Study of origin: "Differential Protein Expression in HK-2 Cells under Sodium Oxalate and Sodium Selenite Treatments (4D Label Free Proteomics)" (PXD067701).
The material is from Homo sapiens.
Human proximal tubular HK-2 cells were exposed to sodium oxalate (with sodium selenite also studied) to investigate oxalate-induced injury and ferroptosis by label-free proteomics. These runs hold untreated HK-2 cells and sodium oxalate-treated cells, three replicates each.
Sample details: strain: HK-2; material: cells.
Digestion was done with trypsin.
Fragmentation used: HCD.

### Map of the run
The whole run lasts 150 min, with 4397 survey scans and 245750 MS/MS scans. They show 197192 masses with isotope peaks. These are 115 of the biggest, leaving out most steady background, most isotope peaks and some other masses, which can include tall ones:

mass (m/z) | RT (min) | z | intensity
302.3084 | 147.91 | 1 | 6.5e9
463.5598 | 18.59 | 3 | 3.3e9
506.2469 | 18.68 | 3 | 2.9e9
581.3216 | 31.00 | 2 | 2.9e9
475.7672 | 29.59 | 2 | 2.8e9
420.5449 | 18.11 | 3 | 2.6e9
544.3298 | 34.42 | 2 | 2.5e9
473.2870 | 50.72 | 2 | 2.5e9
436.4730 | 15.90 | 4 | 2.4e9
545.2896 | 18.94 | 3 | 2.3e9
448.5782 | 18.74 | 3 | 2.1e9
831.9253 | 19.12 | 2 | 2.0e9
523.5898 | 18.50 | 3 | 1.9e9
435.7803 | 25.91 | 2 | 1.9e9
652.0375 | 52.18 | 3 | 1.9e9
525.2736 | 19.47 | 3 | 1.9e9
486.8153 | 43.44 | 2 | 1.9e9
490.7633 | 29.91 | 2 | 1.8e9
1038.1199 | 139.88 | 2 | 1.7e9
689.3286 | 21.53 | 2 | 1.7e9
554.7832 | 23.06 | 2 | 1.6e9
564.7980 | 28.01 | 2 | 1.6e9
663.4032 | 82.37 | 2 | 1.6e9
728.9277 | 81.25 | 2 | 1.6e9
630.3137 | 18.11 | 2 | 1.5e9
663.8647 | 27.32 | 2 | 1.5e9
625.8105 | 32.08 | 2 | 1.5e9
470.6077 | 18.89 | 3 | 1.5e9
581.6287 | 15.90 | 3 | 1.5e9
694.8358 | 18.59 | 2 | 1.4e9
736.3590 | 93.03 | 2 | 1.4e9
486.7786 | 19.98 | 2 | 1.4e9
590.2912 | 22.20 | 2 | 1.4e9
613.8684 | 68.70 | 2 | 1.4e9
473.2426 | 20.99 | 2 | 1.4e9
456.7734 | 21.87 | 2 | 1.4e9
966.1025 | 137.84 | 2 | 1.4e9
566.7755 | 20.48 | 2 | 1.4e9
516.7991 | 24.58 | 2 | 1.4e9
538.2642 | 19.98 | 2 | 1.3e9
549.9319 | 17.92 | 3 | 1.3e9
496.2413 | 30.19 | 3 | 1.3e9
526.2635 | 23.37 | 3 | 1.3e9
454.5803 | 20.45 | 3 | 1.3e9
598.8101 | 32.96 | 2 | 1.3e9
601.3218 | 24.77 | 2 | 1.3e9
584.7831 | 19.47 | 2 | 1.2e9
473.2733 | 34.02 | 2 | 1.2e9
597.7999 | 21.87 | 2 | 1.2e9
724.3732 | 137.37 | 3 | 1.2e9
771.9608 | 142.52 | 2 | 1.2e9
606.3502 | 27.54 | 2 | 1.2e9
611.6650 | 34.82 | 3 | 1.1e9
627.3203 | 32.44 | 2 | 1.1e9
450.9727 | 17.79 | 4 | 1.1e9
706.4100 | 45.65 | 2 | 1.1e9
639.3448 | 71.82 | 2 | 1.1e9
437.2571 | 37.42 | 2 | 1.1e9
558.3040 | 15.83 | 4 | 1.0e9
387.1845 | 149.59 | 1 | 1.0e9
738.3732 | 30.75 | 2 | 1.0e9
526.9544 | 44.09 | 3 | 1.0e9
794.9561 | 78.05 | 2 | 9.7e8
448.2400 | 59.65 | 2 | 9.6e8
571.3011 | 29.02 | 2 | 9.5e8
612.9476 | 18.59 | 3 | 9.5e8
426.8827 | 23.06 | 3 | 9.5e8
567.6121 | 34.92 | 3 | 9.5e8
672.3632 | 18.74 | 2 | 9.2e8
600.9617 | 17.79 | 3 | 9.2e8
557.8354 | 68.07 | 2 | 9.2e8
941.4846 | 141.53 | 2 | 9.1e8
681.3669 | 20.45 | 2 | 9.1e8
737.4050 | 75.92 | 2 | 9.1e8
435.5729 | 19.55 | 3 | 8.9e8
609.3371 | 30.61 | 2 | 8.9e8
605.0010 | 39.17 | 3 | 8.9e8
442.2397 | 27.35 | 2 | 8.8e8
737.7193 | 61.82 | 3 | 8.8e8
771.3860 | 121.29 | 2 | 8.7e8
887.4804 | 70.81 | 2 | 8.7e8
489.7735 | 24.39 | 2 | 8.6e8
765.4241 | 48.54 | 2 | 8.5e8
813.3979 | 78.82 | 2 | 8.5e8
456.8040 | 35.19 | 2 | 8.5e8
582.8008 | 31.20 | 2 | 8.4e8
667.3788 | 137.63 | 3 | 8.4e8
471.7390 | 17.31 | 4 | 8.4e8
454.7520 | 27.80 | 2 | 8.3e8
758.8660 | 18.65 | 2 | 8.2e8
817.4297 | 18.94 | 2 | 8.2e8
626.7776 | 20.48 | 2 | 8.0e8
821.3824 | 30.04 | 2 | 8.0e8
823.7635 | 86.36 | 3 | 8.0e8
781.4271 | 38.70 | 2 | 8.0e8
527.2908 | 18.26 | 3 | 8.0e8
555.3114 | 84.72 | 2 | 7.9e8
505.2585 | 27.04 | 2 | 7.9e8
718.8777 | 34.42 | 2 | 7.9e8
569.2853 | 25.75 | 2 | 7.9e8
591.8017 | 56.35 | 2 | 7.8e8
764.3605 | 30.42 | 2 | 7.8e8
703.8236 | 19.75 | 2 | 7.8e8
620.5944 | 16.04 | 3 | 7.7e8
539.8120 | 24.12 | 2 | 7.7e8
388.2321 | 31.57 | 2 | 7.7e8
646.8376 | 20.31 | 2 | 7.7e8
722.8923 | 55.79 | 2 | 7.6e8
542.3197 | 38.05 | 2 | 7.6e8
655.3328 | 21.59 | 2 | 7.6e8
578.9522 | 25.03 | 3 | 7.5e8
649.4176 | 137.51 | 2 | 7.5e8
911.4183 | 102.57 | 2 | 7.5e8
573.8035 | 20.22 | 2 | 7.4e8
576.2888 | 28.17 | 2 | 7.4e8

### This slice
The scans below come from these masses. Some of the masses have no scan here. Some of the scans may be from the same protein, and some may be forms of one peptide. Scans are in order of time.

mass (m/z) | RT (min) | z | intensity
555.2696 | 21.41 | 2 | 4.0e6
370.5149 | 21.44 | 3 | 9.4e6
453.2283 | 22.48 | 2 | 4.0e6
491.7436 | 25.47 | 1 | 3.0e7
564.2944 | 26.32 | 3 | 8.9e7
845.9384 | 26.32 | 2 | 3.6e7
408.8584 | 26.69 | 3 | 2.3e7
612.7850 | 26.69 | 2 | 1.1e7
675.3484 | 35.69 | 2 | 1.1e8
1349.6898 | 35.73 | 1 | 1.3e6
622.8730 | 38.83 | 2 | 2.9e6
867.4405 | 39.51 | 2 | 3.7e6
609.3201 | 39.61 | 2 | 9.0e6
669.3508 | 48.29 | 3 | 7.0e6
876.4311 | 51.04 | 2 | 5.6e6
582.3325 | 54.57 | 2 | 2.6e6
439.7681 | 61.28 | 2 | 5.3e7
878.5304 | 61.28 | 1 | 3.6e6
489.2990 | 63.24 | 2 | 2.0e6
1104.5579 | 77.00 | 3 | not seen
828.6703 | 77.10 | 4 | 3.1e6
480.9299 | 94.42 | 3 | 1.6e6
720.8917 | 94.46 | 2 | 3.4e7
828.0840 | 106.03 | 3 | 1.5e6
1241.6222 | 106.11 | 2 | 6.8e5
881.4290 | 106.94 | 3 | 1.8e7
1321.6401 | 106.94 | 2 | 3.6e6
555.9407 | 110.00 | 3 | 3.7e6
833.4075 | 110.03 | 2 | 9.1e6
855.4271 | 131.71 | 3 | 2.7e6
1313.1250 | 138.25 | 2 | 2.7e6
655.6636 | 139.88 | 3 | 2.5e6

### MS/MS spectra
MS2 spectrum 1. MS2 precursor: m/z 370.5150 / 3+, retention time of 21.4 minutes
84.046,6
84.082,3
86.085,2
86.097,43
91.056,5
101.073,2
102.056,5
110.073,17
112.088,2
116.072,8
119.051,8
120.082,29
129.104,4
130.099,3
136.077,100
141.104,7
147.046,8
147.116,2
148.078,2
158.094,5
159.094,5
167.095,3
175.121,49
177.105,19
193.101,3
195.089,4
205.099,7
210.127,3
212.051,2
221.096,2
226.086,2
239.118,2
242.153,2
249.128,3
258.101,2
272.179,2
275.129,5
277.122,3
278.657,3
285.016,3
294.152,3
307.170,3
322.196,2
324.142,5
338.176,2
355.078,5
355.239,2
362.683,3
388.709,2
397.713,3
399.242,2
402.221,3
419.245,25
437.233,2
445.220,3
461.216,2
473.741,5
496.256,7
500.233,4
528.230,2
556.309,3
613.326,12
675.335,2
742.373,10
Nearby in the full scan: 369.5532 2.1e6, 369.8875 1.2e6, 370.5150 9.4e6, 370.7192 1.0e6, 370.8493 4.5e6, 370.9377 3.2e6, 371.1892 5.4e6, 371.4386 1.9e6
Proposed peptide: YGFEGHPFR 0.99
Source protein: NADH dehydrogenase [ubiquinone] iron-sulfur protein 3, mitochondrial (NDUFS3, O75489)
Peaks accounted for:
m/z 136.077: imm. Y
m/z 175.121: y1
m/z 120.082: imm. F
m/z 419.245: y3
m/z 177.105: internal GF-CO
m/z 110.073: imm. H
m/z 613.326: y5
m/z 742.373: y6
m/z 205.099: internal GF
m/z 84.046: imm. E-H2O
m/z 473.741: y8²⁺
m/z 102.056: imm. E
m/z 158.094: y1-NH3
m/z 195.089: internal GH
m/z 210.127: y3²⁺
m/z 307.170: y5²⁺
m/z 445.220: y7²⁺
m/z 277.122: internal FE
m/z 362.683: y6-H2O²⁺
m/z 402.221: y3-NH3
m/z 556.309: y4
m/z 249.128: internal FE-CO
m/z 278.657: y4²⁺
m/z 193.101: a2
m/z 167.095: internal GH-CO
m/z 221.096: b2
m/z 322.196: y2
m/z 112.088: imm. R-NH3

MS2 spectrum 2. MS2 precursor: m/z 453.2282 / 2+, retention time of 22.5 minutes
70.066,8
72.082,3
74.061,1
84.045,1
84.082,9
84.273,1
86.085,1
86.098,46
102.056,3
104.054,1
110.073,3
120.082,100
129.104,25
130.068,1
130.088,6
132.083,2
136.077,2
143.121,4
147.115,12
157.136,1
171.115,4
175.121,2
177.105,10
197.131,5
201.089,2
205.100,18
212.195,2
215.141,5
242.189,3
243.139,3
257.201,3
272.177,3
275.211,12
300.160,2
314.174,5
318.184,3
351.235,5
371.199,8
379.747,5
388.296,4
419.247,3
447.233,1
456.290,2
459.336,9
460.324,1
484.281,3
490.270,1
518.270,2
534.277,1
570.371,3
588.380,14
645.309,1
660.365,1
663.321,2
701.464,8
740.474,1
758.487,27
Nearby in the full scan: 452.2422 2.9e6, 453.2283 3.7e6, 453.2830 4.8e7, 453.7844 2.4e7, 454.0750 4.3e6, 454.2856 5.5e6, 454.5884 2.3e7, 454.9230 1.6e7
Proposed peptide: EIEDFPR 0.65
Source protein: Beta-hexosaminidase subunit alpha (HEXA, P06865), if the peptide is right
Peaks accounted for:
m/z 120.082: imm. F
m/z 86.098: imm. L/I
m/z 70.066: imm. P
m/z 215.141: a2
m/z 243.139: b2
m/z 102.056: a1
m/z 419.247: y3
m/z 272.177: y2
m/z 175.121: y1
m/z 663.321: y5
m/z 534.277: y4
m/z 84.045: imm. E-H2O
m/z 645.309: y5-H2O

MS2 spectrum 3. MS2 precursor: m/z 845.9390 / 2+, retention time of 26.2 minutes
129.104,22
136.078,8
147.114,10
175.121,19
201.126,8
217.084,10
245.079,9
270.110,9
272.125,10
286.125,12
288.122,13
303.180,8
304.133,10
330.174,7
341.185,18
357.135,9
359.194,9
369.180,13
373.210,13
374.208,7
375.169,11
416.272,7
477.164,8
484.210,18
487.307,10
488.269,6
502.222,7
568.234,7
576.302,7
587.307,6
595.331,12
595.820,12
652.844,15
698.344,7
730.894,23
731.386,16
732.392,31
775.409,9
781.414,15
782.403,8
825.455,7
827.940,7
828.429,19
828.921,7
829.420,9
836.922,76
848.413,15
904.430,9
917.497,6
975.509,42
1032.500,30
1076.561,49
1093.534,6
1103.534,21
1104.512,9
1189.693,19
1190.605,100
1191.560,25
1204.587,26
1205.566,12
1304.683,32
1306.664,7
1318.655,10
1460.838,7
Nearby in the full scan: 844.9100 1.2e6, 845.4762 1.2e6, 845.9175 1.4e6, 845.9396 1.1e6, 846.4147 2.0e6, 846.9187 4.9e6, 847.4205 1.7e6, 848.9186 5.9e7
Proposed peptide: ETGVDLTKDNMALQR 0.99
Source protein: Stress-70 protein, mitochondrial (HSPA9, P38646)
Peaks accounted for:
m/z 836.922: precursor-H2O²⁺
m/z 1076.561: y9
m/z 975.509: y8
m/z 1304.683: y11
m/z 732.392: y6
m/z 730.894: y13²⁺
m/z 175.121: y1
m/z 484.210: b5-H2O
m/z 652.844: y11²⁺
m/z 781.414: y14²⁺
m/z 288.122: b3
m/z 369.180: b4-H2O
m/z 595.331: y10²⁺
m/z 272.125: internal GVD
m/z 487.307: y4
m/z 829.420: y7-H2O
m/z 270.110: b3-H2O
m/z 303.180: y2
m/z 698.344: b7-H2O
m/z 416.272: y3
m/z 502.222: b5
m/z 488.269: y8²⁺

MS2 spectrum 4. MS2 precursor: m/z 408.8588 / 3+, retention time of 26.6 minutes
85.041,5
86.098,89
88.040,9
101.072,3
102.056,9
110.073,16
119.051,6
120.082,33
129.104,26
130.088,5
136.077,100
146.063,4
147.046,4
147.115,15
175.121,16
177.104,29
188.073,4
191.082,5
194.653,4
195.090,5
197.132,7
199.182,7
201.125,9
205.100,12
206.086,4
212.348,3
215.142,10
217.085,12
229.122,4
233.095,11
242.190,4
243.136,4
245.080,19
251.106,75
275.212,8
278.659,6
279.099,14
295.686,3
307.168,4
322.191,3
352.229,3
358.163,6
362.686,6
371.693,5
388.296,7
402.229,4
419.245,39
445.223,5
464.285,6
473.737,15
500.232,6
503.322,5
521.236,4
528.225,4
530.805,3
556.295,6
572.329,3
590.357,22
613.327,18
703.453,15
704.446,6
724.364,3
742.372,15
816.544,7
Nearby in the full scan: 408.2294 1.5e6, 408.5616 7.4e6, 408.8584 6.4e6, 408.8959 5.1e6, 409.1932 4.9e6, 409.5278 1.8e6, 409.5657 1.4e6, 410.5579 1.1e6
Against scan 1, the neutral mass is about 115.03 Da heavier. Recurring here: scan 1's y3, y4, y4²⁺, y5, y5²⁺, y6, y7²⁺ and y8²⁺.
Proposed peptide: DYGFEGHPFR 0.99
Source protein: NADH dehydrogenase [ubiquinone] iron-sulfur protein 3, mitochondrial (NDUFS3, O75489)
Peaks accounted for:
m/z 136.077: imm. Y
m/z 251.106: a2
m/z 419.245: y3
m/z 120.082: imm. F
m/z 177.104: internal GF-CO
m/z 613.327: y5
m/z 175.121: y1
m/z 110.073: imm. H
m/z 742.372: y6
m/z 473.737: y8²⁺
m/z 279.099: b2
m/z 205.100: internal GF
m/z 102.056: imm. E
m/z 88.040: a1
m/z 362.686: y6-H2O²⁺
m/z 556.295: y4
m/z 278.659: y4²⁺
m/z 445.223: y7²⁺
m/z 195.090: internal GH
m/z 371.693: y6²⁺
m/z 307.168: y5²⁺
m/z 322.191: y2
m/z 724.364: y6-H2O

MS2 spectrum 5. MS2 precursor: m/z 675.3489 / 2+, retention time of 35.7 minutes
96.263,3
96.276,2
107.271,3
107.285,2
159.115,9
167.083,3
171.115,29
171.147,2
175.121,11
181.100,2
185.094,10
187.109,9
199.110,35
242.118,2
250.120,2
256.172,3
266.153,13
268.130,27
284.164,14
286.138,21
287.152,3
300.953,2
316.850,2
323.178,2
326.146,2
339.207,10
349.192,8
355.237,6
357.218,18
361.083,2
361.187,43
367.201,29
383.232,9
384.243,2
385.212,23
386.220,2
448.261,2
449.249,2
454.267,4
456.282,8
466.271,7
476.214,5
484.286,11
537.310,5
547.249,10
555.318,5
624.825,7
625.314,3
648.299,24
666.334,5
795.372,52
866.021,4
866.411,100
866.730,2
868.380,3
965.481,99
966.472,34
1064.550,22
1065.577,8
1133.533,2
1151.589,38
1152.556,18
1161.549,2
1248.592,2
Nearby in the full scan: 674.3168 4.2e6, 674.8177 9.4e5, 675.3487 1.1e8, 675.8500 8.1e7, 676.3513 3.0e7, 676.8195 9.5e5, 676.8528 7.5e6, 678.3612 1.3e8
Proposed peptide: TPSVVAFTADGER 0.99
Source protein: Stress-70 protein, mitochondrial (HSPA9, P38646)
Peaks accounted for:
m/z 866.411: y8
m/z 965.481: y9
m/z 795.372: y7
m/z 361.187: y3
m/z 1151.589: y11
m/z 199.110: b2
m/z 367.201: b4-H2O
m/z 171.115: a2
m/z 268.130: b3-H2O
m/z 648.299: y6
m/z 385.212: b4
m/z 1064.550: y10
m/z 286.138: b3
m/z 357.218: a4
m/z 284.164: internal PSV
m/z 266.153: internal PSV-H2O
m/z 484.286: b5
m/z 175.121: y1
m/z 185.094: internal PS
m/z 547.249: y5
m/z 187.109: internal SV
m/z 159.115: internal SV-CO
m/z 383.232: internal PSVV
m/z 624.825: y12²⁺
m/z 466.271: b5-H2O
m/z 537.310: b6-H2O
m/z 555.318: b6
m/z 666.334: precursor-H2O²⁺
m/z 476.214: y4
m/z 167.083: internal PS-H2O
m/z 181.100: b2-H2O

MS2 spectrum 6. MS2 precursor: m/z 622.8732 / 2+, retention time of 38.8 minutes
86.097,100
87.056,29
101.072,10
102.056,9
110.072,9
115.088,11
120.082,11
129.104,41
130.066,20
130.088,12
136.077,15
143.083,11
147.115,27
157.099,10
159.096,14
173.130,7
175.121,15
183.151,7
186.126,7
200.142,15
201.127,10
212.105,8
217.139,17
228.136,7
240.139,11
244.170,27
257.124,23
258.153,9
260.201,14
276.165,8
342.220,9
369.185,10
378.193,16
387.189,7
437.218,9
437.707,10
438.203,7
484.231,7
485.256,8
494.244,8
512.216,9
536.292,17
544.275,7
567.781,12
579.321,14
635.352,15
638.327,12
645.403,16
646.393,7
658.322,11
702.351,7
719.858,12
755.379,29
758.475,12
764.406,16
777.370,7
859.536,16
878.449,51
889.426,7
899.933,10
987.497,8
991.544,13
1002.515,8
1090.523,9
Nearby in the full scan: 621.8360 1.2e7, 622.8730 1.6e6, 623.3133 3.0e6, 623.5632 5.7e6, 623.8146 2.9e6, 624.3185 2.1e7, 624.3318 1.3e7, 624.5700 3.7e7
Proposed peptide: VGTQTLSGAGLLK 0.95
Source protein: Sorting nexin-1 (SNX1, Q13596)
Peaks accounted for:
m/z 86.097: imm. L/I
m/z 129.104: a2
m/z 147.115: y1
m/z 859.536: y9
m/z 645.403: y7
m/z 260.201: y2
m/z 130.088: y1-NH3
m/z 240.139: b3-H2O
m/z 369.185: b4-NH3
m/z 157.099: b2
m/z 101.072: imm. Q

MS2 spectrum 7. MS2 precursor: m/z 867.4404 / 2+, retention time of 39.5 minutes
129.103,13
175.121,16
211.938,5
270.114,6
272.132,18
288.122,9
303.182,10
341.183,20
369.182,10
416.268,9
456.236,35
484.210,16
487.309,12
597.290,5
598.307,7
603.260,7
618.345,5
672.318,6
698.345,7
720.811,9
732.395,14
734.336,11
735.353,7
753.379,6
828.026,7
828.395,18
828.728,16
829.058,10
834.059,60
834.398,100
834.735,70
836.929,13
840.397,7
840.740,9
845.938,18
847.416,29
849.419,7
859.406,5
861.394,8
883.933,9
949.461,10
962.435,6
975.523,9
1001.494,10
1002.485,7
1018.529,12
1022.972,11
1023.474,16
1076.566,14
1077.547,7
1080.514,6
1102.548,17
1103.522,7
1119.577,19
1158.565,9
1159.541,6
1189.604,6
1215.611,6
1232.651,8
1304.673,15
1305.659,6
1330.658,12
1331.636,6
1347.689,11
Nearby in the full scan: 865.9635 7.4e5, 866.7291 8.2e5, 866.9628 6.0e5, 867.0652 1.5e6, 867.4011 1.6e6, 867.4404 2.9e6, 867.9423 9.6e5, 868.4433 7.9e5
Compared with scan 3, the neutral mass is about 43.00 Da heavier. Recurring here: that scan's b3, y1, y2, y3, y4 and y6. Moved by the same mass: scan 3's y8 to 1018.529, y9 to 1119.577, y11 to 1347.689.
Proposed peptide: ETGVDLTK[+43.0058]DNMALQR 0.90
Source protein: Stress-70 protein, mitochondrial (HSPA9, P38646)
Peaks accounted for:
m/z 847.416: y7
m/z 1119.577: y9
m/z 1102.548: y9-NH3
m/z 484.210: b5-H2O
m/z 175.121: y1
m/z 732.395: y6
m/z 487.309: y4
m/z 1018.529: y8
m/z 1330.658: y11-NH3
m/z 1347.689: y11
m/z 369.182: b4-H2O
m/z 303.182: y2
m/z 1001.494: y8-NH3
m/z 288.122: b3
m/z 416.268: y3
m/z 1232.651: y10
m/z 698.345: b7-H2O
m/z 1002.485: b9
m/z 1215.611: y10-NH3
m/z 270.114: b3-H2O
m/z 597.290: b6-H2O
m/z 618.345: y5

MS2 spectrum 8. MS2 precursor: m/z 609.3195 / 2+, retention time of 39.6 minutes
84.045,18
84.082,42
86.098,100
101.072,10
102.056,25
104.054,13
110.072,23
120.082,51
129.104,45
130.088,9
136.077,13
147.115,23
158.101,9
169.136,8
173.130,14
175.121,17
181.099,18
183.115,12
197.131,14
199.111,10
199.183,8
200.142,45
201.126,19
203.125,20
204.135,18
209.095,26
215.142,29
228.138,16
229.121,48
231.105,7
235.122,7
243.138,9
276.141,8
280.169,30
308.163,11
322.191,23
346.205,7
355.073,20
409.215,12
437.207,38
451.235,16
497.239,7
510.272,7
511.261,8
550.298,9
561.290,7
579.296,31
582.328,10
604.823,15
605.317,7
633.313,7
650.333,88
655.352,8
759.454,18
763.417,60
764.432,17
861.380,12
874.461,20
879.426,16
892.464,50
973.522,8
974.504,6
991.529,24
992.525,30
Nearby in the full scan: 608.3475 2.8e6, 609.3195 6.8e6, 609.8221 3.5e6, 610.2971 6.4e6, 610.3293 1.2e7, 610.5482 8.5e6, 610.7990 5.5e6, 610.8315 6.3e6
Proposed peptide: EPVELAQEFR 0.99
Source protein: NADH dehydrogenase [ubiquinone] iron-sulfur protein 3, mitochondrial (NDUFS3, O75489)
Peaks accounted for:
m/z 86.098: imm. L/I
m/z 650.333: y5
m/z 763.417: y6
m/z 120.082: imm. F
m/z 892.464: y7
m/z 229.121: internal VE
m/z 437.207: b4-H2O
m/z 579.296: y4
m/z 992.525: y8 M+1
m/z 215.142: internal EL-CO
m/z 209.095: b2-H2O
m/z 102.056: a1
m/z 991.529: y8
m/z 322.191: y2
m/z 201.126: internal VE-CO
m/z 84.045: imm. E-H2O
m/z 175.121: y1
m/z 451.235: y3
m/z 879.426: b8-NH3
m/z 197.131: internal PV
m/z 308.163: b3-H2O
m/z 199.111: a2
m/z 101.072: imm. Q
m/z 550.298: b5-H2O
m/z 243.138: internal EL
m/z 169.136: internal PV-CO
m/z 973.522: y8-H2O
m/z 561.290: y4-H2O
m/z 633.313: y5-NH3
m/z 974.504: y8-NH3

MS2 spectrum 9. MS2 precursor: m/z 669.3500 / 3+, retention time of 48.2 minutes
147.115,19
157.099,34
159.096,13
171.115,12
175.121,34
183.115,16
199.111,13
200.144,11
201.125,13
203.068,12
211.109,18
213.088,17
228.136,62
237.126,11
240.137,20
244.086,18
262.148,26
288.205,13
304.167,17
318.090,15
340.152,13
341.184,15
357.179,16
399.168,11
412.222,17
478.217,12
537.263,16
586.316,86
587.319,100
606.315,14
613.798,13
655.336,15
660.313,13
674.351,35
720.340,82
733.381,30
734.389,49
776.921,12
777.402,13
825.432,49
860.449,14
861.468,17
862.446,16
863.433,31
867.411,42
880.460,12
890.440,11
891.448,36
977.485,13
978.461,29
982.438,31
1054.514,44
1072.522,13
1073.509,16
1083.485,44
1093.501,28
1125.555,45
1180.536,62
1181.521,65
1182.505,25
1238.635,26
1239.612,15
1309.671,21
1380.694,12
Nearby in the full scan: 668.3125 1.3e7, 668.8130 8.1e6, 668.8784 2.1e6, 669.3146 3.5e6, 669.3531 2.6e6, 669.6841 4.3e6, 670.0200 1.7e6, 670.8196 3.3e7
Proposed peptide: INEPTAAALAYGLDKSEDK 0.99
Source protein: Stress-70 protein, mitochondrial (HSPA9, P38646)
Peaks accounted for:
m/z 228.136: b2
m/z 825.432: y16²⁺
m/z 1125.555: y10
m/z 1054.514: y9
m/z 891.448: y8
m/z 1238.635: y11
m/z 1309.671: y12
m/z 147.115: y1
m/z 211.109: b2-NH3
m/z 412.222: internal PTAAA
m/z 537.263: b5-H2O
m/z 357.179: b3
m/z 341.184: internal PTAA
m/z 655.336: y12²⁺
m/z 606.315: y5
m/z 340.152: b3-NH3
m/z 478.217: y4
m/z 1380.694: y13
m/z 200.144: a2

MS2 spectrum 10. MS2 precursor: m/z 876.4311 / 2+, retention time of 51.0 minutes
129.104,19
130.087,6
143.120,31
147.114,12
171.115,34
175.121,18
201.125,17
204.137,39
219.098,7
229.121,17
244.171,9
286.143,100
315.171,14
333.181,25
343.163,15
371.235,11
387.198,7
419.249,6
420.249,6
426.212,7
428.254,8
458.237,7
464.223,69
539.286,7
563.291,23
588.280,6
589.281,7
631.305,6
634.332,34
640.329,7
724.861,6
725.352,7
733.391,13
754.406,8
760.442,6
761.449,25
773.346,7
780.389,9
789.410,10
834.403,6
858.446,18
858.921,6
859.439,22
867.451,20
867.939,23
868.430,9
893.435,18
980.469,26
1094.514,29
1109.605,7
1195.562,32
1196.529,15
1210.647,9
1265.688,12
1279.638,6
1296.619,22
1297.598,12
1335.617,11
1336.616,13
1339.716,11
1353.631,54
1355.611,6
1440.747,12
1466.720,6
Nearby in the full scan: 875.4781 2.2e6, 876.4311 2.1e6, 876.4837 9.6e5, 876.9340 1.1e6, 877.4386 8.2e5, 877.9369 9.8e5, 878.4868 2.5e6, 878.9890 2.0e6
Proposed peptide: GIDLGTTNSC[+57.0215]VAVMEGK 0.99
Source protein: Stress-70 protein, mitochondrial (HSPA9, P38646)
Peaks accounted for:
m/z 286.143: b3
m/z 464.223: y4
m/z 1353.631: y13
m/z 204.137: y2
m/z 634.332: y6
m/z 171.115: b2
m/z 1195.562: y11
m/z 143.120: a2
m/z 1094.514: y10
m/z 980.469: y9
m/z 333.181: y3
m/z 563.291: y5
m/z 1296.619: y12
m/z 129.104: y1-H2O
m/z 893.435: y8
m/z 201.125: internal ID-CO
m/z 229.121: internal ID
m/z 315.171: y3-H2O
m/z 1336.616: y13-NH3
m/z 147.114: y1
m/z 1335.617: y13-H2O
m/z 589.281: y11-H2O²⁺
m/z 725.352: y14-NH3²⁺
m/z 539.286: b6-H2O
m/z 724.861: y14-H2O²⁺
m/z 130.087: y1-NH3
m/z 1466.720: y14

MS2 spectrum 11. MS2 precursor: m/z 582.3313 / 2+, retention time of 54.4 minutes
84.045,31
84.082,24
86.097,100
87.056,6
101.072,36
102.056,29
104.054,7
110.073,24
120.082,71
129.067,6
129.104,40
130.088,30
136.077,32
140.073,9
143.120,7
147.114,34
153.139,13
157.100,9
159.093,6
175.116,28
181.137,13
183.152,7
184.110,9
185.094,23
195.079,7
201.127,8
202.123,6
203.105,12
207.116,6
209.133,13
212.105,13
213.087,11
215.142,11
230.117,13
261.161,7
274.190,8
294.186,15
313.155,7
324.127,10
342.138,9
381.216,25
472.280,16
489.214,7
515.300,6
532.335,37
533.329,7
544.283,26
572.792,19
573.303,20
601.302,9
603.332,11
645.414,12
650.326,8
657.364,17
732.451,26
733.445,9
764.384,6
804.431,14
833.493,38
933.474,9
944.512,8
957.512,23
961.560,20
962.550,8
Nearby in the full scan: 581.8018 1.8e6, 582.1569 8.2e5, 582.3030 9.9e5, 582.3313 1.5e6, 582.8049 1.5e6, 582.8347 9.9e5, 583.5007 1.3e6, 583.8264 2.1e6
Proposed peptide: TTQTSLPLFR 0.99
Source protein: Sorting nexin-1 (SNX1, Q13596)
Peaks accounted for:
m/z 86.097: imm. L/I
m/z 120.082: imm. F
m/z 833.493: y7
m/z 532.335: y4
m/z 101.072: imm. Q
m/z 84.045: imm. Q-NH3
m/z 175.116: y1
m/z 732.451: y6
m/z 185.094: b2-H2O
m/z 961.560: y8
m/z 472.280: y8-H2O²⁺
m/z 645.414: y5
m/z 203.105: b2
m/z 944.512: y8-NH3
m/z 313.155: b3-H2O
m/z 515.300: y4-NH3

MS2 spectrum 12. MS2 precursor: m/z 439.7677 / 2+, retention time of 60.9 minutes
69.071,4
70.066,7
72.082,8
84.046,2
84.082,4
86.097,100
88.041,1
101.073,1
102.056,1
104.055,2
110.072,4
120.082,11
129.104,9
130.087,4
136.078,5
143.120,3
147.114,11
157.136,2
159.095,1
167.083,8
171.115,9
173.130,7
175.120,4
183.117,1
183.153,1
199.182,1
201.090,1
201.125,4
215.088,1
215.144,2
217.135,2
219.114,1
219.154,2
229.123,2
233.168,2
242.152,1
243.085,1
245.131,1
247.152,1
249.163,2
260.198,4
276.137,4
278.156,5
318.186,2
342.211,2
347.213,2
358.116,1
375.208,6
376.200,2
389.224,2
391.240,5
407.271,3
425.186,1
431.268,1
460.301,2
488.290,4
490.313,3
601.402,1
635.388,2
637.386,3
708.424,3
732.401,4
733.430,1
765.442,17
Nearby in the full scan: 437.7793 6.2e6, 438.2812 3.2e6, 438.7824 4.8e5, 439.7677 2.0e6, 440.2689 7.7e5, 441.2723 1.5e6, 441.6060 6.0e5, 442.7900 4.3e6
Proposed peptide: IGAFVLMK 0.99
Source protein: Stress-70 protein, mitochondrial (HSPA9, P38646)
Peaks accounted for:
m/z 86.097: imm. L/I
m/z 765.442: y7
m/z 147.114: y1
m/z 120.082: imm. F
m/z 171.115: b2
m/z 129.104: y1-H2O
m/z 72.082: imm. V
m/z 375.208: internal GAFV
m/z 391.240: y3
m/z 278.156: y2
m/z 84.082: imm. K-NH3
m/z 130.087: y1-NH3
m/z 488.290: b5
m/z 276.137: internal GAF
m/z 708.424: y6
m/z 490.313: y4
m/z 637.386: y5
m/z 143.120: a2
m/z 318.186: internal AFV
m/z 104.055: imm. M
m/z 389.224: b4
m/z 242.152: b3
m/z 431.268: internal AFVL
m/z 219.114: internal AF

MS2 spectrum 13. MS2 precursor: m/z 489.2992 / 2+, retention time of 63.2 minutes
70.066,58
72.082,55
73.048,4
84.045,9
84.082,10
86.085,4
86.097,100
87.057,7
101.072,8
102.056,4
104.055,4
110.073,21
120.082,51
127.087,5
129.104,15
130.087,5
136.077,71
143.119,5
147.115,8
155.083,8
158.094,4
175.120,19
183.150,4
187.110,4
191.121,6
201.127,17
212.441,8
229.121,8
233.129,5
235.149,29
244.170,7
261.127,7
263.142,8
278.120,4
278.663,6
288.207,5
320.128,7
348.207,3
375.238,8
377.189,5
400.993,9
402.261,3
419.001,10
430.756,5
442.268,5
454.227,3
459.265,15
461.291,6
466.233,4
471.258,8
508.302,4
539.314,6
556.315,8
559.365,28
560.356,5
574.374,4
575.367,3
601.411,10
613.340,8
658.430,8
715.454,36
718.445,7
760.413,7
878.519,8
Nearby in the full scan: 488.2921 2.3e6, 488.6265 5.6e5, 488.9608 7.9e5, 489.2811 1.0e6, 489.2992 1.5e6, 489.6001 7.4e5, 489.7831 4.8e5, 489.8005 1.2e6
Proposed peptide: VYNLLSLR 0.98
Source protein: NADH dehydrogenase [ubiquinone] iron-sulfur protein 3, mitochondrial (NDUFS3, O75489)
Peaks accounted for:
m/z 86.097: imm. L/I
m/z 136.077: imm. Y
m/z 72.082: imm. V
m/z 715.454: y6
m/z 235.149: a2
m/z 175.120: y1
m/z 201.127: internal LS
m/z 601.411: y5
m/z 263.142: b2
m/z 375.238: y3
m/z 878.519: y7
m/z 87.057: imm. N
m/z 430.756: y7-H2O²⁺
m/z 377.189: b3
m/z 288.207: y2
m/z 158.094: y1-NH3

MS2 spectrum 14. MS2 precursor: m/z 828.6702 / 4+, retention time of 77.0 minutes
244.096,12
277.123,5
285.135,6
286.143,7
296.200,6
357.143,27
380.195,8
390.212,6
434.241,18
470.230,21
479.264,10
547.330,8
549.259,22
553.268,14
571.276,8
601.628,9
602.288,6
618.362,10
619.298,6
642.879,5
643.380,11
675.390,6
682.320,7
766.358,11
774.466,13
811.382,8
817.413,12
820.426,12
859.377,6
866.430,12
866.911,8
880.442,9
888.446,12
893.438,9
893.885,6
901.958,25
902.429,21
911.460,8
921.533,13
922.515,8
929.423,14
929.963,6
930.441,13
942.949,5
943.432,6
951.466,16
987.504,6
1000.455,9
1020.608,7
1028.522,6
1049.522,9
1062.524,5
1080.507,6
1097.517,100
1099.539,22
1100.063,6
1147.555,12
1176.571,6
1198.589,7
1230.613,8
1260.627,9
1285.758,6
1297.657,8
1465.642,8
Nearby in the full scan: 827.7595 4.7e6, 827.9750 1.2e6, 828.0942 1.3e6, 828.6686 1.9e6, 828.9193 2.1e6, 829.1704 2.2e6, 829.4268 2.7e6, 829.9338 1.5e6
Proposed peptide: MKETAENYLGHTAK[+43.0058]NAVITVPAYFNDSQR 0.15; alternatively MK[+43.0058]ETAENYLGHTAKNAVITVPAYFNDSQR 0.10
The fragments leave the site open.
Source protein: Stress-70 protein, mitochondrial (HSPA9, P38646), if the peptide is right
Peaks accounted for under the best match:
m/z 1097.517: y9
m/z 1099.539: b20-NH3²⁺
m/z 549.259: y9²⁺
m/z 951.466: b17²⁺
m/z 929.423: y7
m/z 866.430: b15²⁺
m/z 766.358: y6
m/z 1049.522: b19-H2O²⁺
m/z 601.628: b16³⁺
m/z 893.438: b16-NH3²⁺
m/z 1000.455: y8
m/z 1080.507: b9
m/z 390.212: y3
m/z 942.949: b17-NH3²⁺

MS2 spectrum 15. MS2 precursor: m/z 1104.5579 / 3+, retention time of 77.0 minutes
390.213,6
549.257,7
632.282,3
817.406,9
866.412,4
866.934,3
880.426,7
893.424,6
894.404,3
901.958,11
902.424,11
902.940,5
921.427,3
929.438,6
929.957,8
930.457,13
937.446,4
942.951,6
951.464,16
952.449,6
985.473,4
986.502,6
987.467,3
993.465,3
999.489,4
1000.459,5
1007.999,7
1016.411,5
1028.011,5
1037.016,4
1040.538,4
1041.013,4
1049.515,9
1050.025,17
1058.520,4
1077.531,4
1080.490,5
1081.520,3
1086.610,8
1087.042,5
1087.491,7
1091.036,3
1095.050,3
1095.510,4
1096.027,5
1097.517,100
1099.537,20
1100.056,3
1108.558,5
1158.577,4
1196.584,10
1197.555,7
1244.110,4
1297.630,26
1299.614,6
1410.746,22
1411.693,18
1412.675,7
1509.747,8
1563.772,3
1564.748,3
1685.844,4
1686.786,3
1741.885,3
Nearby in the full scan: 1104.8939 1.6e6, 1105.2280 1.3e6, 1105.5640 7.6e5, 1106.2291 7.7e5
Proposed peptide: MKETAENYLGHTAK[+43.0058]NAVITVPAYFNDSQR 0.15; alternatively [+43.0058]-MKETAENYLGHTAKNAVITVPAYFNDSQR 0.05; alternatively MK[+43.0058]ETAENYLGHTAKNAVITVPAYFNDSQR 0.05
The fragments leave the site open.
Source protein: Stress-70 protein, mitochondrial (HSPA9, P38646), if the peptide is right
Peaks accounted for under the best match:
m/z 1097.517: y9
m/z 1297.630: y11
m/z 1099.537: b20-NH3²⁺
m/z 1411.693: y25²⁺
m/z 1050.025: b19-NH3²⁺
m/z 951.464: b17²⁺
m/z 1196.584: y10
m/z 1049.515: b19-H2O²⁺
m/z 1509.747: y13
m/z 549.257: y9²⁺
m/z 1007.999: b18²⁺
m/z 893.424: b16-NH3²⁺
m/z 942.951: b17-NH3²⁺
m/z 390.213: y3
m/z 1080.490: b9
m/z 1000.459: y8
m/z 866.412: b15²⁺
m/z 1058.520: b19²⁺
m/z 999.489: b18-NH3²⁺
m/z 1563.772: y14-NH3

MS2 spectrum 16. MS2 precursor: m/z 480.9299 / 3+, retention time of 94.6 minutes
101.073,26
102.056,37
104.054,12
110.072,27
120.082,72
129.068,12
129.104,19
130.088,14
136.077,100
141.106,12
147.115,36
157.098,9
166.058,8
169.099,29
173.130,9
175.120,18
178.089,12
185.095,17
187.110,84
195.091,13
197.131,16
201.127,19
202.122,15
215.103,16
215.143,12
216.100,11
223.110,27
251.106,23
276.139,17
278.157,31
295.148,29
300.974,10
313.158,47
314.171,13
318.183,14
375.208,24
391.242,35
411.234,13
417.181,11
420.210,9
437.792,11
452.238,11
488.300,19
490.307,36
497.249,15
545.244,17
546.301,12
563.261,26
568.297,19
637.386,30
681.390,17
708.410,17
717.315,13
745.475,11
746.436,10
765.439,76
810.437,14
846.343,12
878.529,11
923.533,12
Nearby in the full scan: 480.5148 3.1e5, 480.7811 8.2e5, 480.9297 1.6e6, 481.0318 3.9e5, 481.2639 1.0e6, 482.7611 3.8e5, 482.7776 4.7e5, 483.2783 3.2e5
Compared with scan 12, this peptide measures about 562.25 Da heavier. Recurring here: scan 12's y1, y2, y3, y4, y5, y6 and y7.
Proposed peptide: YSPSQIGAFVLMK 0.99
Source protein: Stress-70 protein, mitochondrial (HSPA9, P38646)
Peaks accounted for:
m/z 136.077: imm. Y
m/z 765.439: y7
m/z 120.082: imm. F
m/z 490.307: y4
m/z 147.115: y1
m/z 391.242: y3
m/z 278.157: y2
m/z 637.386: y5
m/z 223.110: a2
m/z 563.261: b5
m/z 101.073: imm. Q
m/z 375.208: internal GAFV
m/z 251.106: b2
m/z 129.104: y1-H2O
m/z 708.410: y6
m/z 545.244: b5-H2O
m/z 276.139: internal GAF
m/z 185.095: internal SP
m/z 130.088: y1-NH3
m/z 318.183: internal AFV
m/z 104.054: imm. M
m/z 129.068: internal GA
m/z 878.529: y8
m/z 417.181: b4-H2O
m/z 216.100: internal SQ
m/z 157.098: internal SP-CO

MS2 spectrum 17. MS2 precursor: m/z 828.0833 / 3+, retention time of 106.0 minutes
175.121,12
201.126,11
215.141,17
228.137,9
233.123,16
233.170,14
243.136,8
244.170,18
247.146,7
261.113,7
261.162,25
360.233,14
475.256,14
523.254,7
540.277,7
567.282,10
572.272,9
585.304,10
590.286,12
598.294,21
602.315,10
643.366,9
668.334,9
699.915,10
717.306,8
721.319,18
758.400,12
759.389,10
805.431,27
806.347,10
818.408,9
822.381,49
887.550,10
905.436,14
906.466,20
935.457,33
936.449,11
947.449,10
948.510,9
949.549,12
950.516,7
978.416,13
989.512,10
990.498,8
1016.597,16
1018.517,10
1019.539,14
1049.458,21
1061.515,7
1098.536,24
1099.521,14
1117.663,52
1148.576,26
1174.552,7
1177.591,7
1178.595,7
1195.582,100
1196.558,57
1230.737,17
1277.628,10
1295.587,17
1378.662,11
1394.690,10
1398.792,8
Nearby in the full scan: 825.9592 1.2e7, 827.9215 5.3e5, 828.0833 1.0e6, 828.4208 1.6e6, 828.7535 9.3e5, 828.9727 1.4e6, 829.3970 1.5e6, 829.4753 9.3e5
Proposed peptide: ELSSSVQTDINLPYLTMDSSGPK 0.90
Source protein: Stress-70 protein, mitochondrial (HSPA9, P38646)
Peaks accounted for:
m/z 1195.582: y11
m/z 822.381: y8
m/z 935.457: y9
m/z 1098.536: y10
m/z 598.294: y11²⁺
m/z 721.319: y7
m/z 244.170: y2
m/z 215.141: a2
m/z 475.256: y5
m/z 590.286: y6
m/z 947.449: b9
m/z 585.304: b6-H2O
m/z 759.389: y14-H2O²⁺
m/z 572.272: y6-H2O
m/z 243.136: b2
m/z 1178.595: y11-H2O M+1
m/z 1174.552: b11
m/z 1177.591: y11-H2O

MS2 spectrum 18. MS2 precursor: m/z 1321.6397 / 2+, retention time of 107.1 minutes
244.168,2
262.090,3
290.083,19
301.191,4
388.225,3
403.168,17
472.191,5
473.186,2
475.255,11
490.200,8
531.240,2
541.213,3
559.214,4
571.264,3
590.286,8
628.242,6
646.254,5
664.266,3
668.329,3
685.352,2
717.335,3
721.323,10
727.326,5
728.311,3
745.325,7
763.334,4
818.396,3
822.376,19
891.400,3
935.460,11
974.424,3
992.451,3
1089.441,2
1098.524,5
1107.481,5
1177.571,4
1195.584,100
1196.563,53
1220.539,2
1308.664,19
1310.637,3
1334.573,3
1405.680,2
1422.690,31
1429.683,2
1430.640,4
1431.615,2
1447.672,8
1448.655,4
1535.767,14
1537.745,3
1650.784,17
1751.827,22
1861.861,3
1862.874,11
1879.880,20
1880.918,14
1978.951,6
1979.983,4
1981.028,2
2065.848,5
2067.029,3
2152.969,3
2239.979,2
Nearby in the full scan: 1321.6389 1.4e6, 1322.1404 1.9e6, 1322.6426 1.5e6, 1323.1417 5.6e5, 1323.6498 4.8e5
Compared with scan 17, this peptide measures about 160.04 Da heavier. Shared peaks include that scan's y2, y5, y6, y7, y8, y9, y10 and y11. Shifted by that mass: that scan's b2 to 403.168 (b3 here), b9 to 1107.481 (b10 here), b11 to 1334.573 (b12 here).
Proposed peptide: C[+57.0215]ELSSSVQTDINLPYLTMDSSGPK 0.99
Source protein: Stress-70 protein, mitochondrial (HSPA9, P38646)
Peaks accounted for:
m/z 1195.584: y11
m/z 1422.690: y13
m/z 1751.827: y16
m/z 1879.880: y17
m/z 1308.664: y12
m/z 290.083: b2
m/z 822.376: y8
m/z 403.168: b3
m/z 1650.784: y15
m/z 1535.767: y14
m/z 475.255: y5
m/z 1862.874: y17-NH3
m/z 935.460: y9
m/z 721.323: y7
m/z 1447.672: b13
m/z 590.286: y6
m/z 490.200: b4
m/z 745.325: b7-H2O
m/z 1978.951: y18
m/z 472.191: b4-H2O
m/z 646.254: b6-H2O
m/z 1107.481: b10
m/z 1098.524: y10
m/z 301.191: y3
m/z 1430.640: b13-NH3
m/z 1177.571: y11-H2O
m/z 763.334: b7
m/z 559.214: b5-H2O
m/z 891.400: b8
m/z 388.225: y4
m/z 262.090: a2
m/z 992.451: b9
m/z 1334.573: b12
m/z 664.266: b6
m/z 974.424: b9-H2O
m/z 1220.539: b11
m/z 1405.680: y13-NH3
m/z 1089.441: b10-H2O
m/z 1429.683: b13-H2O
m/z 244.168: y2

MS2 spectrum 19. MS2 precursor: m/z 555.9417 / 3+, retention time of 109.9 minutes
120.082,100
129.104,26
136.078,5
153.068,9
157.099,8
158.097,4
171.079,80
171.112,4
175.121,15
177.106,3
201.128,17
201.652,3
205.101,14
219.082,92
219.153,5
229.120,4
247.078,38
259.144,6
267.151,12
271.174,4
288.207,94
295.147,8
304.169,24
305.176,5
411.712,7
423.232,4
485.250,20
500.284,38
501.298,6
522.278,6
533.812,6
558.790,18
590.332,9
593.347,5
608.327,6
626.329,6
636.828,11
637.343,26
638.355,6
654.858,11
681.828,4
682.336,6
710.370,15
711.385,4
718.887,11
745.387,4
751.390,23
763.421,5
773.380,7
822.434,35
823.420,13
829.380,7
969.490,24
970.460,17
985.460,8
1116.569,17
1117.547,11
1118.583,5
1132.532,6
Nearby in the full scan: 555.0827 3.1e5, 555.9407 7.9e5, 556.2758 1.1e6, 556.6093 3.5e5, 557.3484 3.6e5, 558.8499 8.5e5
Proposed peptide: DMFGVFFANHPDLR 0.99
Source protein: NADH dehydrogenase [ubiquinone] iron-sulfur protein 3, mitochondrial (NDUFS3, O75489)
Peaks accounted for:
m/z 120.082: imm. F
m/z 288.207: y2
m/z 219.082: a2
m/z 500.284: y4
m/z 247.078: b2
m/z 822.434: y7
m/z 129.104: internal GV-CO
m/z 637.343: y5
m/z 969.490: y8
m/z 304.169: internal FGV
m/z 751.390: y6
m/z 485.250: y8²⁺
m/z 558.790: y9²⁺
m/z 1116.569: y9
m/z 175.121: y1
m/z 710.370: y12²⁺
m/z 205.101: internal FG
m/z 267.151: internal FF-CO
m/z 636.828: y11²⁺
m/z 157.099: internal GV
m/z 295.147: internal FF
m/z 411.712: y7²⁺
m/z 608.327: y10²⁺
m/z 271.174: y2-NH3
m/z 229.120: internal DL
m/z 158.097: y1-NH3
m/z 177.106: internal FG-CO

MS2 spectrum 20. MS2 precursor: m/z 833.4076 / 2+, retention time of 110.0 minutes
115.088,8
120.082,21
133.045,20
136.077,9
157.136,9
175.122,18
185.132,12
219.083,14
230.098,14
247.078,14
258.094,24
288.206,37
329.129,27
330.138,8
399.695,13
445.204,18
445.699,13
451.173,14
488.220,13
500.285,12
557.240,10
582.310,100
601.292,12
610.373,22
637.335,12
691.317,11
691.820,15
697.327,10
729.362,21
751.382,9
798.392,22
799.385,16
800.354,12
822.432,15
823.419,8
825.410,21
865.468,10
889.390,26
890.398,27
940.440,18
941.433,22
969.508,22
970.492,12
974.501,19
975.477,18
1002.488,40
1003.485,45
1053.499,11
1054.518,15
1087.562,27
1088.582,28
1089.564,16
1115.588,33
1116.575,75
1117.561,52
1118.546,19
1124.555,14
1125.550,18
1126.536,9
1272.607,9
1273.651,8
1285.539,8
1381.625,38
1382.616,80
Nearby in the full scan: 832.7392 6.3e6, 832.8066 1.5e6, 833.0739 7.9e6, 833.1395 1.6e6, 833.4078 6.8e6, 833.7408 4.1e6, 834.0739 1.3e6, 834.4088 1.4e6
The same neutral mass as scan 19, in a different charge state and at about the same time. Recurring here: that scan's b2, y1, y2, y4, y6, y7, y8 and y9.
Proposed peptide: DMFGVFFANHPDLR 0.99
Source protein: NADH dehydrogenase [ubiquinone] iron-sulfur protein 3, mitochondrial (NDUFS3, O75489)
Peaks accounted for:
m/z 1116.575: y9
m/z 288.206: y2
m/z 969.508: y8
m/z 120.082: imm. F
m/z 175.122: y1
m/z 822.432: y7
m/z 219.083: a2
m/z 451.173: b4
m/z 247.078: b2
m/z 500.285: y4
m/z 751.382: y6

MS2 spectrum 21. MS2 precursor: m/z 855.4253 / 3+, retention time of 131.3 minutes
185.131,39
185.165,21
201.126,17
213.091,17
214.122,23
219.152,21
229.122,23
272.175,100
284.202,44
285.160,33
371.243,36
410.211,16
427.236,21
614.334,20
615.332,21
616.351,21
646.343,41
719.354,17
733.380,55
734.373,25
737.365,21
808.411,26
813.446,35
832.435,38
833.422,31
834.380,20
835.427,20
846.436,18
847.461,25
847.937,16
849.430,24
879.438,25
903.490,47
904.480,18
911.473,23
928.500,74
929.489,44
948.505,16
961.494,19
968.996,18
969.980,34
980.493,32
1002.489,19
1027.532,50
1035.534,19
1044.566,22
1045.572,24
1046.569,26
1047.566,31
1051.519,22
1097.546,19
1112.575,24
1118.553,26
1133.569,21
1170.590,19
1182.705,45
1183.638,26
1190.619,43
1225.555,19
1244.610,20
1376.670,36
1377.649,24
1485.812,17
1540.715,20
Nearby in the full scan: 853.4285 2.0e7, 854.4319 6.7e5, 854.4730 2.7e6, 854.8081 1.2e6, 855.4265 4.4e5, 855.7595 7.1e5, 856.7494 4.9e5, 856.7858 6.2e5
Proposed peptide: ALVIGGEAC[+57.0215]MWGEYVDNTNLVPR 0.90
Source protein: Beta-hexosaminidase subunit alpha (HEXA, P06865)
Peaks accounted for:
m/z 272.175: y2
m/z 928.500: y8
m/z 284.202: b3
m/z 1190.619: y10
m/z 185.131: b2
m/z 371.243: y3
m/z 1376.670: y12
m/z 813.446: y7
m/z 849.430: precursor-H2O³⁺
m/z 911.473: y8-NH3
m/z 1002.489: b10

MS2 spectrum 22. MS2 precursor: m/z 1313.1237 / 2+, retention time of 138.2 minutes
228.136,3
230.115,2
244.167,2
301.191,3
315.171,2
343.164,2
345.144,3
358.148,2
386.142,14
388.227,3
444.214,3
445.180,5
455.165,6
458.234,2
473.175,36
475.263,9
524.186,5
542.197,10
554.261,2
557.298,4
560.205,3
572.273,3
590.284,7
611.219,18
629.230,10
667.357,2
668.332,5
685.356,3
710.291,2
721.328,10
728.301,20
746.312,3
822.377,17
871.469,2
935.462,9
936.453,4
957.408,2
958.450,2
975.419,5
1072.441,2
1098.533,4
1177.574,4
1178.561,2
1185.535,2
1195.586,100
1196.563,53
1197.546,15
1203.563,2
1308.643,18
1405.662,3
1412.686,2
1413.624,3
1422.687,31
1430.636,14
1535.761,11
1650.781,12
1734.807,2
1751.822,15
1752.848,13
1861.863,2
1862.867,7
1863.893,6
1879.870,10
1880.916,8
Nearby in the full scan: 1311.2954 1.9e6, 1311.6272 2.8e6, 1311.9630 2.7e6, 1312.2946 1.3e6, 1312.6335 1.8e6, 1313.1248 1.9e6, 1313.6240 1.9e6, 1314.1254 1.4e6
Relative to scan 18, the neutral mass is about 17.03 Da lighter. The peaks in common include that scan's y9, y10, y11, y12, y13, y14, y15 and y16. Shifted by that mass: that scan's b3 to 386.142, b4 to 473.175, b7 to 746.312, b9 to 975.419, b13 to 1430.636.
Proposed peptide: C[+39.9949]ELSSSVQTDINLPYLTMDSSGPK 0.70
Source protein: Stress-70 protein, mitochondrial (HSPA9, P38646), if the peptide is right
Peaks accounted for:
m/z 1195.586: y11
m/z 473.175: b4
m/z 1422.687: y13
m/z 728.301: b7-H2O
m/z 1308.643: y12
m/z 822.377: y8
m/z 1751.822: y16
m/z 1430.636: b13
m/z 386.142: b3
m/z 1650.781: y15
m/z 1535.761: y14
m/z 629.230: b6-H2O
m/z 542.197: b5-H2O
m/z 721.328: y7
m/z 475.263: y5
m/z 935.462: y9
m/z 1862.867: y17-NH3
m/z 590.284: y6
m/z 455.165: b4-H2O
m/z 975.419: b9
m/z 445.180: a4
m/z 1177.574: y11-H2O
m/z 1098.533: y10
m/z 301.191: y3
m/z 572.273: y6-H2O
m/z 746.312: b7
m/z 388.227: y4
m/z 1405.662: y13-NH3
m/z 228.136: internal VQ
m/z 560.205: b5
m/z 444.214: internal VQTD
m/z 345.144: internal QTD
m/z 1413.624: b13-NH3
m/z 358.148: a3
m/z 458.234: y5-NH3
m/z 244.167: y2
m/z 1178.561: y11-NH3
m/z 1072.441: b10-H2O
m/z 1185.535: b11-H2O
m/z 230.115: internal QT
m/z 343.164: internal DIN
m/z 957.408: b9-H2O
m/z 1734.807: y16-NH3
m/z 315.171: internal SVQ

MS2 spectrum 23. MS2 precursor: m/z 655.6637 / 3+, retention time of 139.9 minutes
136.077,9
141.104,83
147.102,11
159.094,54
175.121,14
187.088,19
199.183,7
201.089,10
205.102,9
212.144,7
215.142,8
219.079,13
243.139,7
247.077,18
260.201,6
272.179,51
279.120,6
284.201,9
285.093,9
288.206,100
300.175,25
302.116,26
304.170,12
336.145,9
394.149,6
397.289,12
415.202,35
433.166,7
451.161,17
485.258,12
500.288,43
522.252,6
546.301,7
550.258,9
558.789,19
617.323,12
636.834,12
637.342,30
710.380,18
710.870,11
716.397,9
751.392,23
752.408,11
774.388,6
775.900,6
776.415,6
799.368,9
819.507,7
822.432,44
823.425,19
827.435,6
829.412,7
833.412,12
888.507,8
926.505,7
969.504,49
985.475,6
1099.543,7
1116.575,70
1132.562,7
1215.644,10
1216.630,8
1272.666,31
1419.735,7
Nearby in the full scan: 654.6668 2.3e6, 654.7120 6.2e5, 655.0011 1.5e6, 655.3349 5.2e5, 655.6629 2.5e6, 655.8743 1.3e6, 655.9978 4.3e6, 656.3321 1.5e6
Relative to scan 19, this peptide measures about 299.17 Da heavier. Shared peaks include scan 19's y5, y6, y7, y8, y8²⁺, y9, y9²⁺ and y11²⁺.
Proposed peptide: IWDMFGVFFANHPDLR 0.99
Source protein: NADH dehydrogenase [ubiquinone] iron-sulfur protein 3, mitochondrial (NDUFS3, O75489)
Peaks accounted for:
m/z 288.206: y2
m/z 1116.575: y9
m/z 159.094: imm. W
m/z 272.179: a2
m/z 969.504: y8
m/z 822.432: y7
m/z 500.288: y4
m/z 415.202: b3
m/z 1272.666: y11
m/z 637.342: y5
m/z 302.116: internal WD
m/z 300.175: b2
m/z 751.392: y6
m/z 558.789: y9²⁺
m/z 247.077: internal DM
m/z 175.121: y1
m/z 636.834: y11²⁺
m/z 833.412: y14²⁺
m/z 485.258: y8²⁺
m/z 304.170: internal FGV
m/z 1215.644: y10
m/z 336.145: internal MFG
m/z 205.102: internal FG
m/z 1419.735: y12
m/z 1099.543: y9-NH3
m/z 394.149: internal DMF
m/z 279.120: internal MF
m/z 775.900: y13²⁺

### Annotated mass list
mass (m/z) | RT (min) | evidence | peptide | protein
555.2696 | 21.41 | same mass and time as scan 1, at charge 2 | YGFEGHPFR | NDUFS3
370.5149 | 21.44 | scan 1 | YGFEGHPFR | NDUFS3
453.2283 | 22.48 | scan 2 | EIEDFPR (uncertain) | HEXA, if the peptide is right
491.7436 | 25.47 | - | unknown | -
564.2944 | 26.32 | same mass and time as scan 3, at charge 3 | ETGVDLTKDNMALQR | HSPA9
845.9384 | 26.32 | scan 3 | ETGVDLTKDNMALQR | HSPA9
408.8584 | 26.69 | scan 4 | DYGFEGHPFR | NDUFS3
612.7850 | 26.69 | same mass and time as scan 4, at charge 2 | DYGFEGHPFR | NDUFS3
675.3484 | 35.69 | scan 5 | TPSVVAFTADGER | HSPA9
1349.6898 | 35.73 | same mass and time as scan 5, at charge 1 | TPSVVAFTADGER | HSPA9
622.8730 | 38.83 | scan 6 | VGTQTLSGAGLLK | SNX1
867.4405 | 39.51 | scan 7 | ETGVDLTK[+43.0058]DNMALQR | HSPA9
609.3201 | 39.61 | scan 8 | EPVELAQEFR | NDUFS3
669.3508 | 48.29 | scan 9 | INEPTAAALAYGLDKSEDK | HSPA9
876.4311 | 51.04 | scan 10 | GIDLGTTNSC[+57.0215]VAVMEGK | HSPA9
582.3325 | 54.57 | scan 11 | TTQTSLPLFR | SNX1
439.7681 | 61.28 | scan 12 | IGAFVLMK | HSPA9
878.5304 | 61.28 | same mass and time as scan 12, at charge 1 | IGAFVLMK | HSPA9
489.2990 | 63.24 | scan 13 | VYNLLSLR | NDUFS3
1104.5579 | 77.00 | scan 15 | MKETAENYLGHTAK[+43.0058]NAVITVPAYFNDSQR (only a guess) | HSPA9, if the peptide is right
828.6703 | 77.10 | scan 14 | MKETAENYLGHTAK[+43.0058]NAVITVPAYFNDSQR (only a guess) | HSPA9, if the peptide is right
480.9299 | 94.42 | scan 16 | YSPSQIGAFVLMK | HSPA9
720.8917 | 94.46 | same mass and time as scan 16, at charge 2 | YSPSQIGAFVLMK | HSPA9
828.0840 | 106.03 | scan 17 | ELSSSVQTDINLPYLTMDSSGPK | HSPA9
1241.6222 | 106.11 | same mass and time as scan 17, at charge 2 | ELSSSVQTDINLPYLTMDSSGPK | HSPA9
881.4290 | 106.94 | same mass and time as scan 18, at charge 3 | C[+57.0215]ELSSSVQTDINLPYLTMDSSGPK | HSPA9
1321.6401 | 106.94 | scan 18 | C[+57.0215]ELSSSVQTDINLPYLTMDSSGPK | HSPA9
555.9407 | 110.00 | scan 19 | DMFGVFFANHPDLR | NDUFS3
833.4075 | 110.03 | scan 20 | DMFGVFFANHPDLR | NDUFS3
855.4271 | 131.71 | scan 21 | ALVIGGEAC[+57.0215]MWGEYVDNTNLVPR | HEXA
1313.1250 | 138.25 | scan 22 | C[+39.9949]ELSSSVQTDINLPYLTMDSSGPK (uncertain) | HSPA9, if the peptide is right
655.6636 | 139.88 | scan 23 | IWDMFGVFFANHPDLR | NDUFS3

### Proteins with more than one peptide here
- Scans 1, 4, 8, 13, 19, 20 and 23: 6 peptides of NADH dehydrogenase [ubiquinone] iron-sulfur protein 3, mitochondrial (NDUFS3, O75489). These scans cover residues 129-136, 170-185, 190-199 and 222-231 of its 264 residues.
- Scans 3, 5, 7, 9, 10, 12, 16, 17 and 18: 8 peptides of Stress-70 protein, mitochondrial (HSPA9, P38646). These scans cover residues 57-73, 87-99, 161-173, 220-238, 293-307 and 317-340 of its 679 residues. Scans 14, 15 and 22 may belong here too.
- Scans 6 and 11: 2 peptides of Sorting nexin-1 (SNX1, Q13596). These scans cover residues 168-177 and 274-286 of its 522 residues.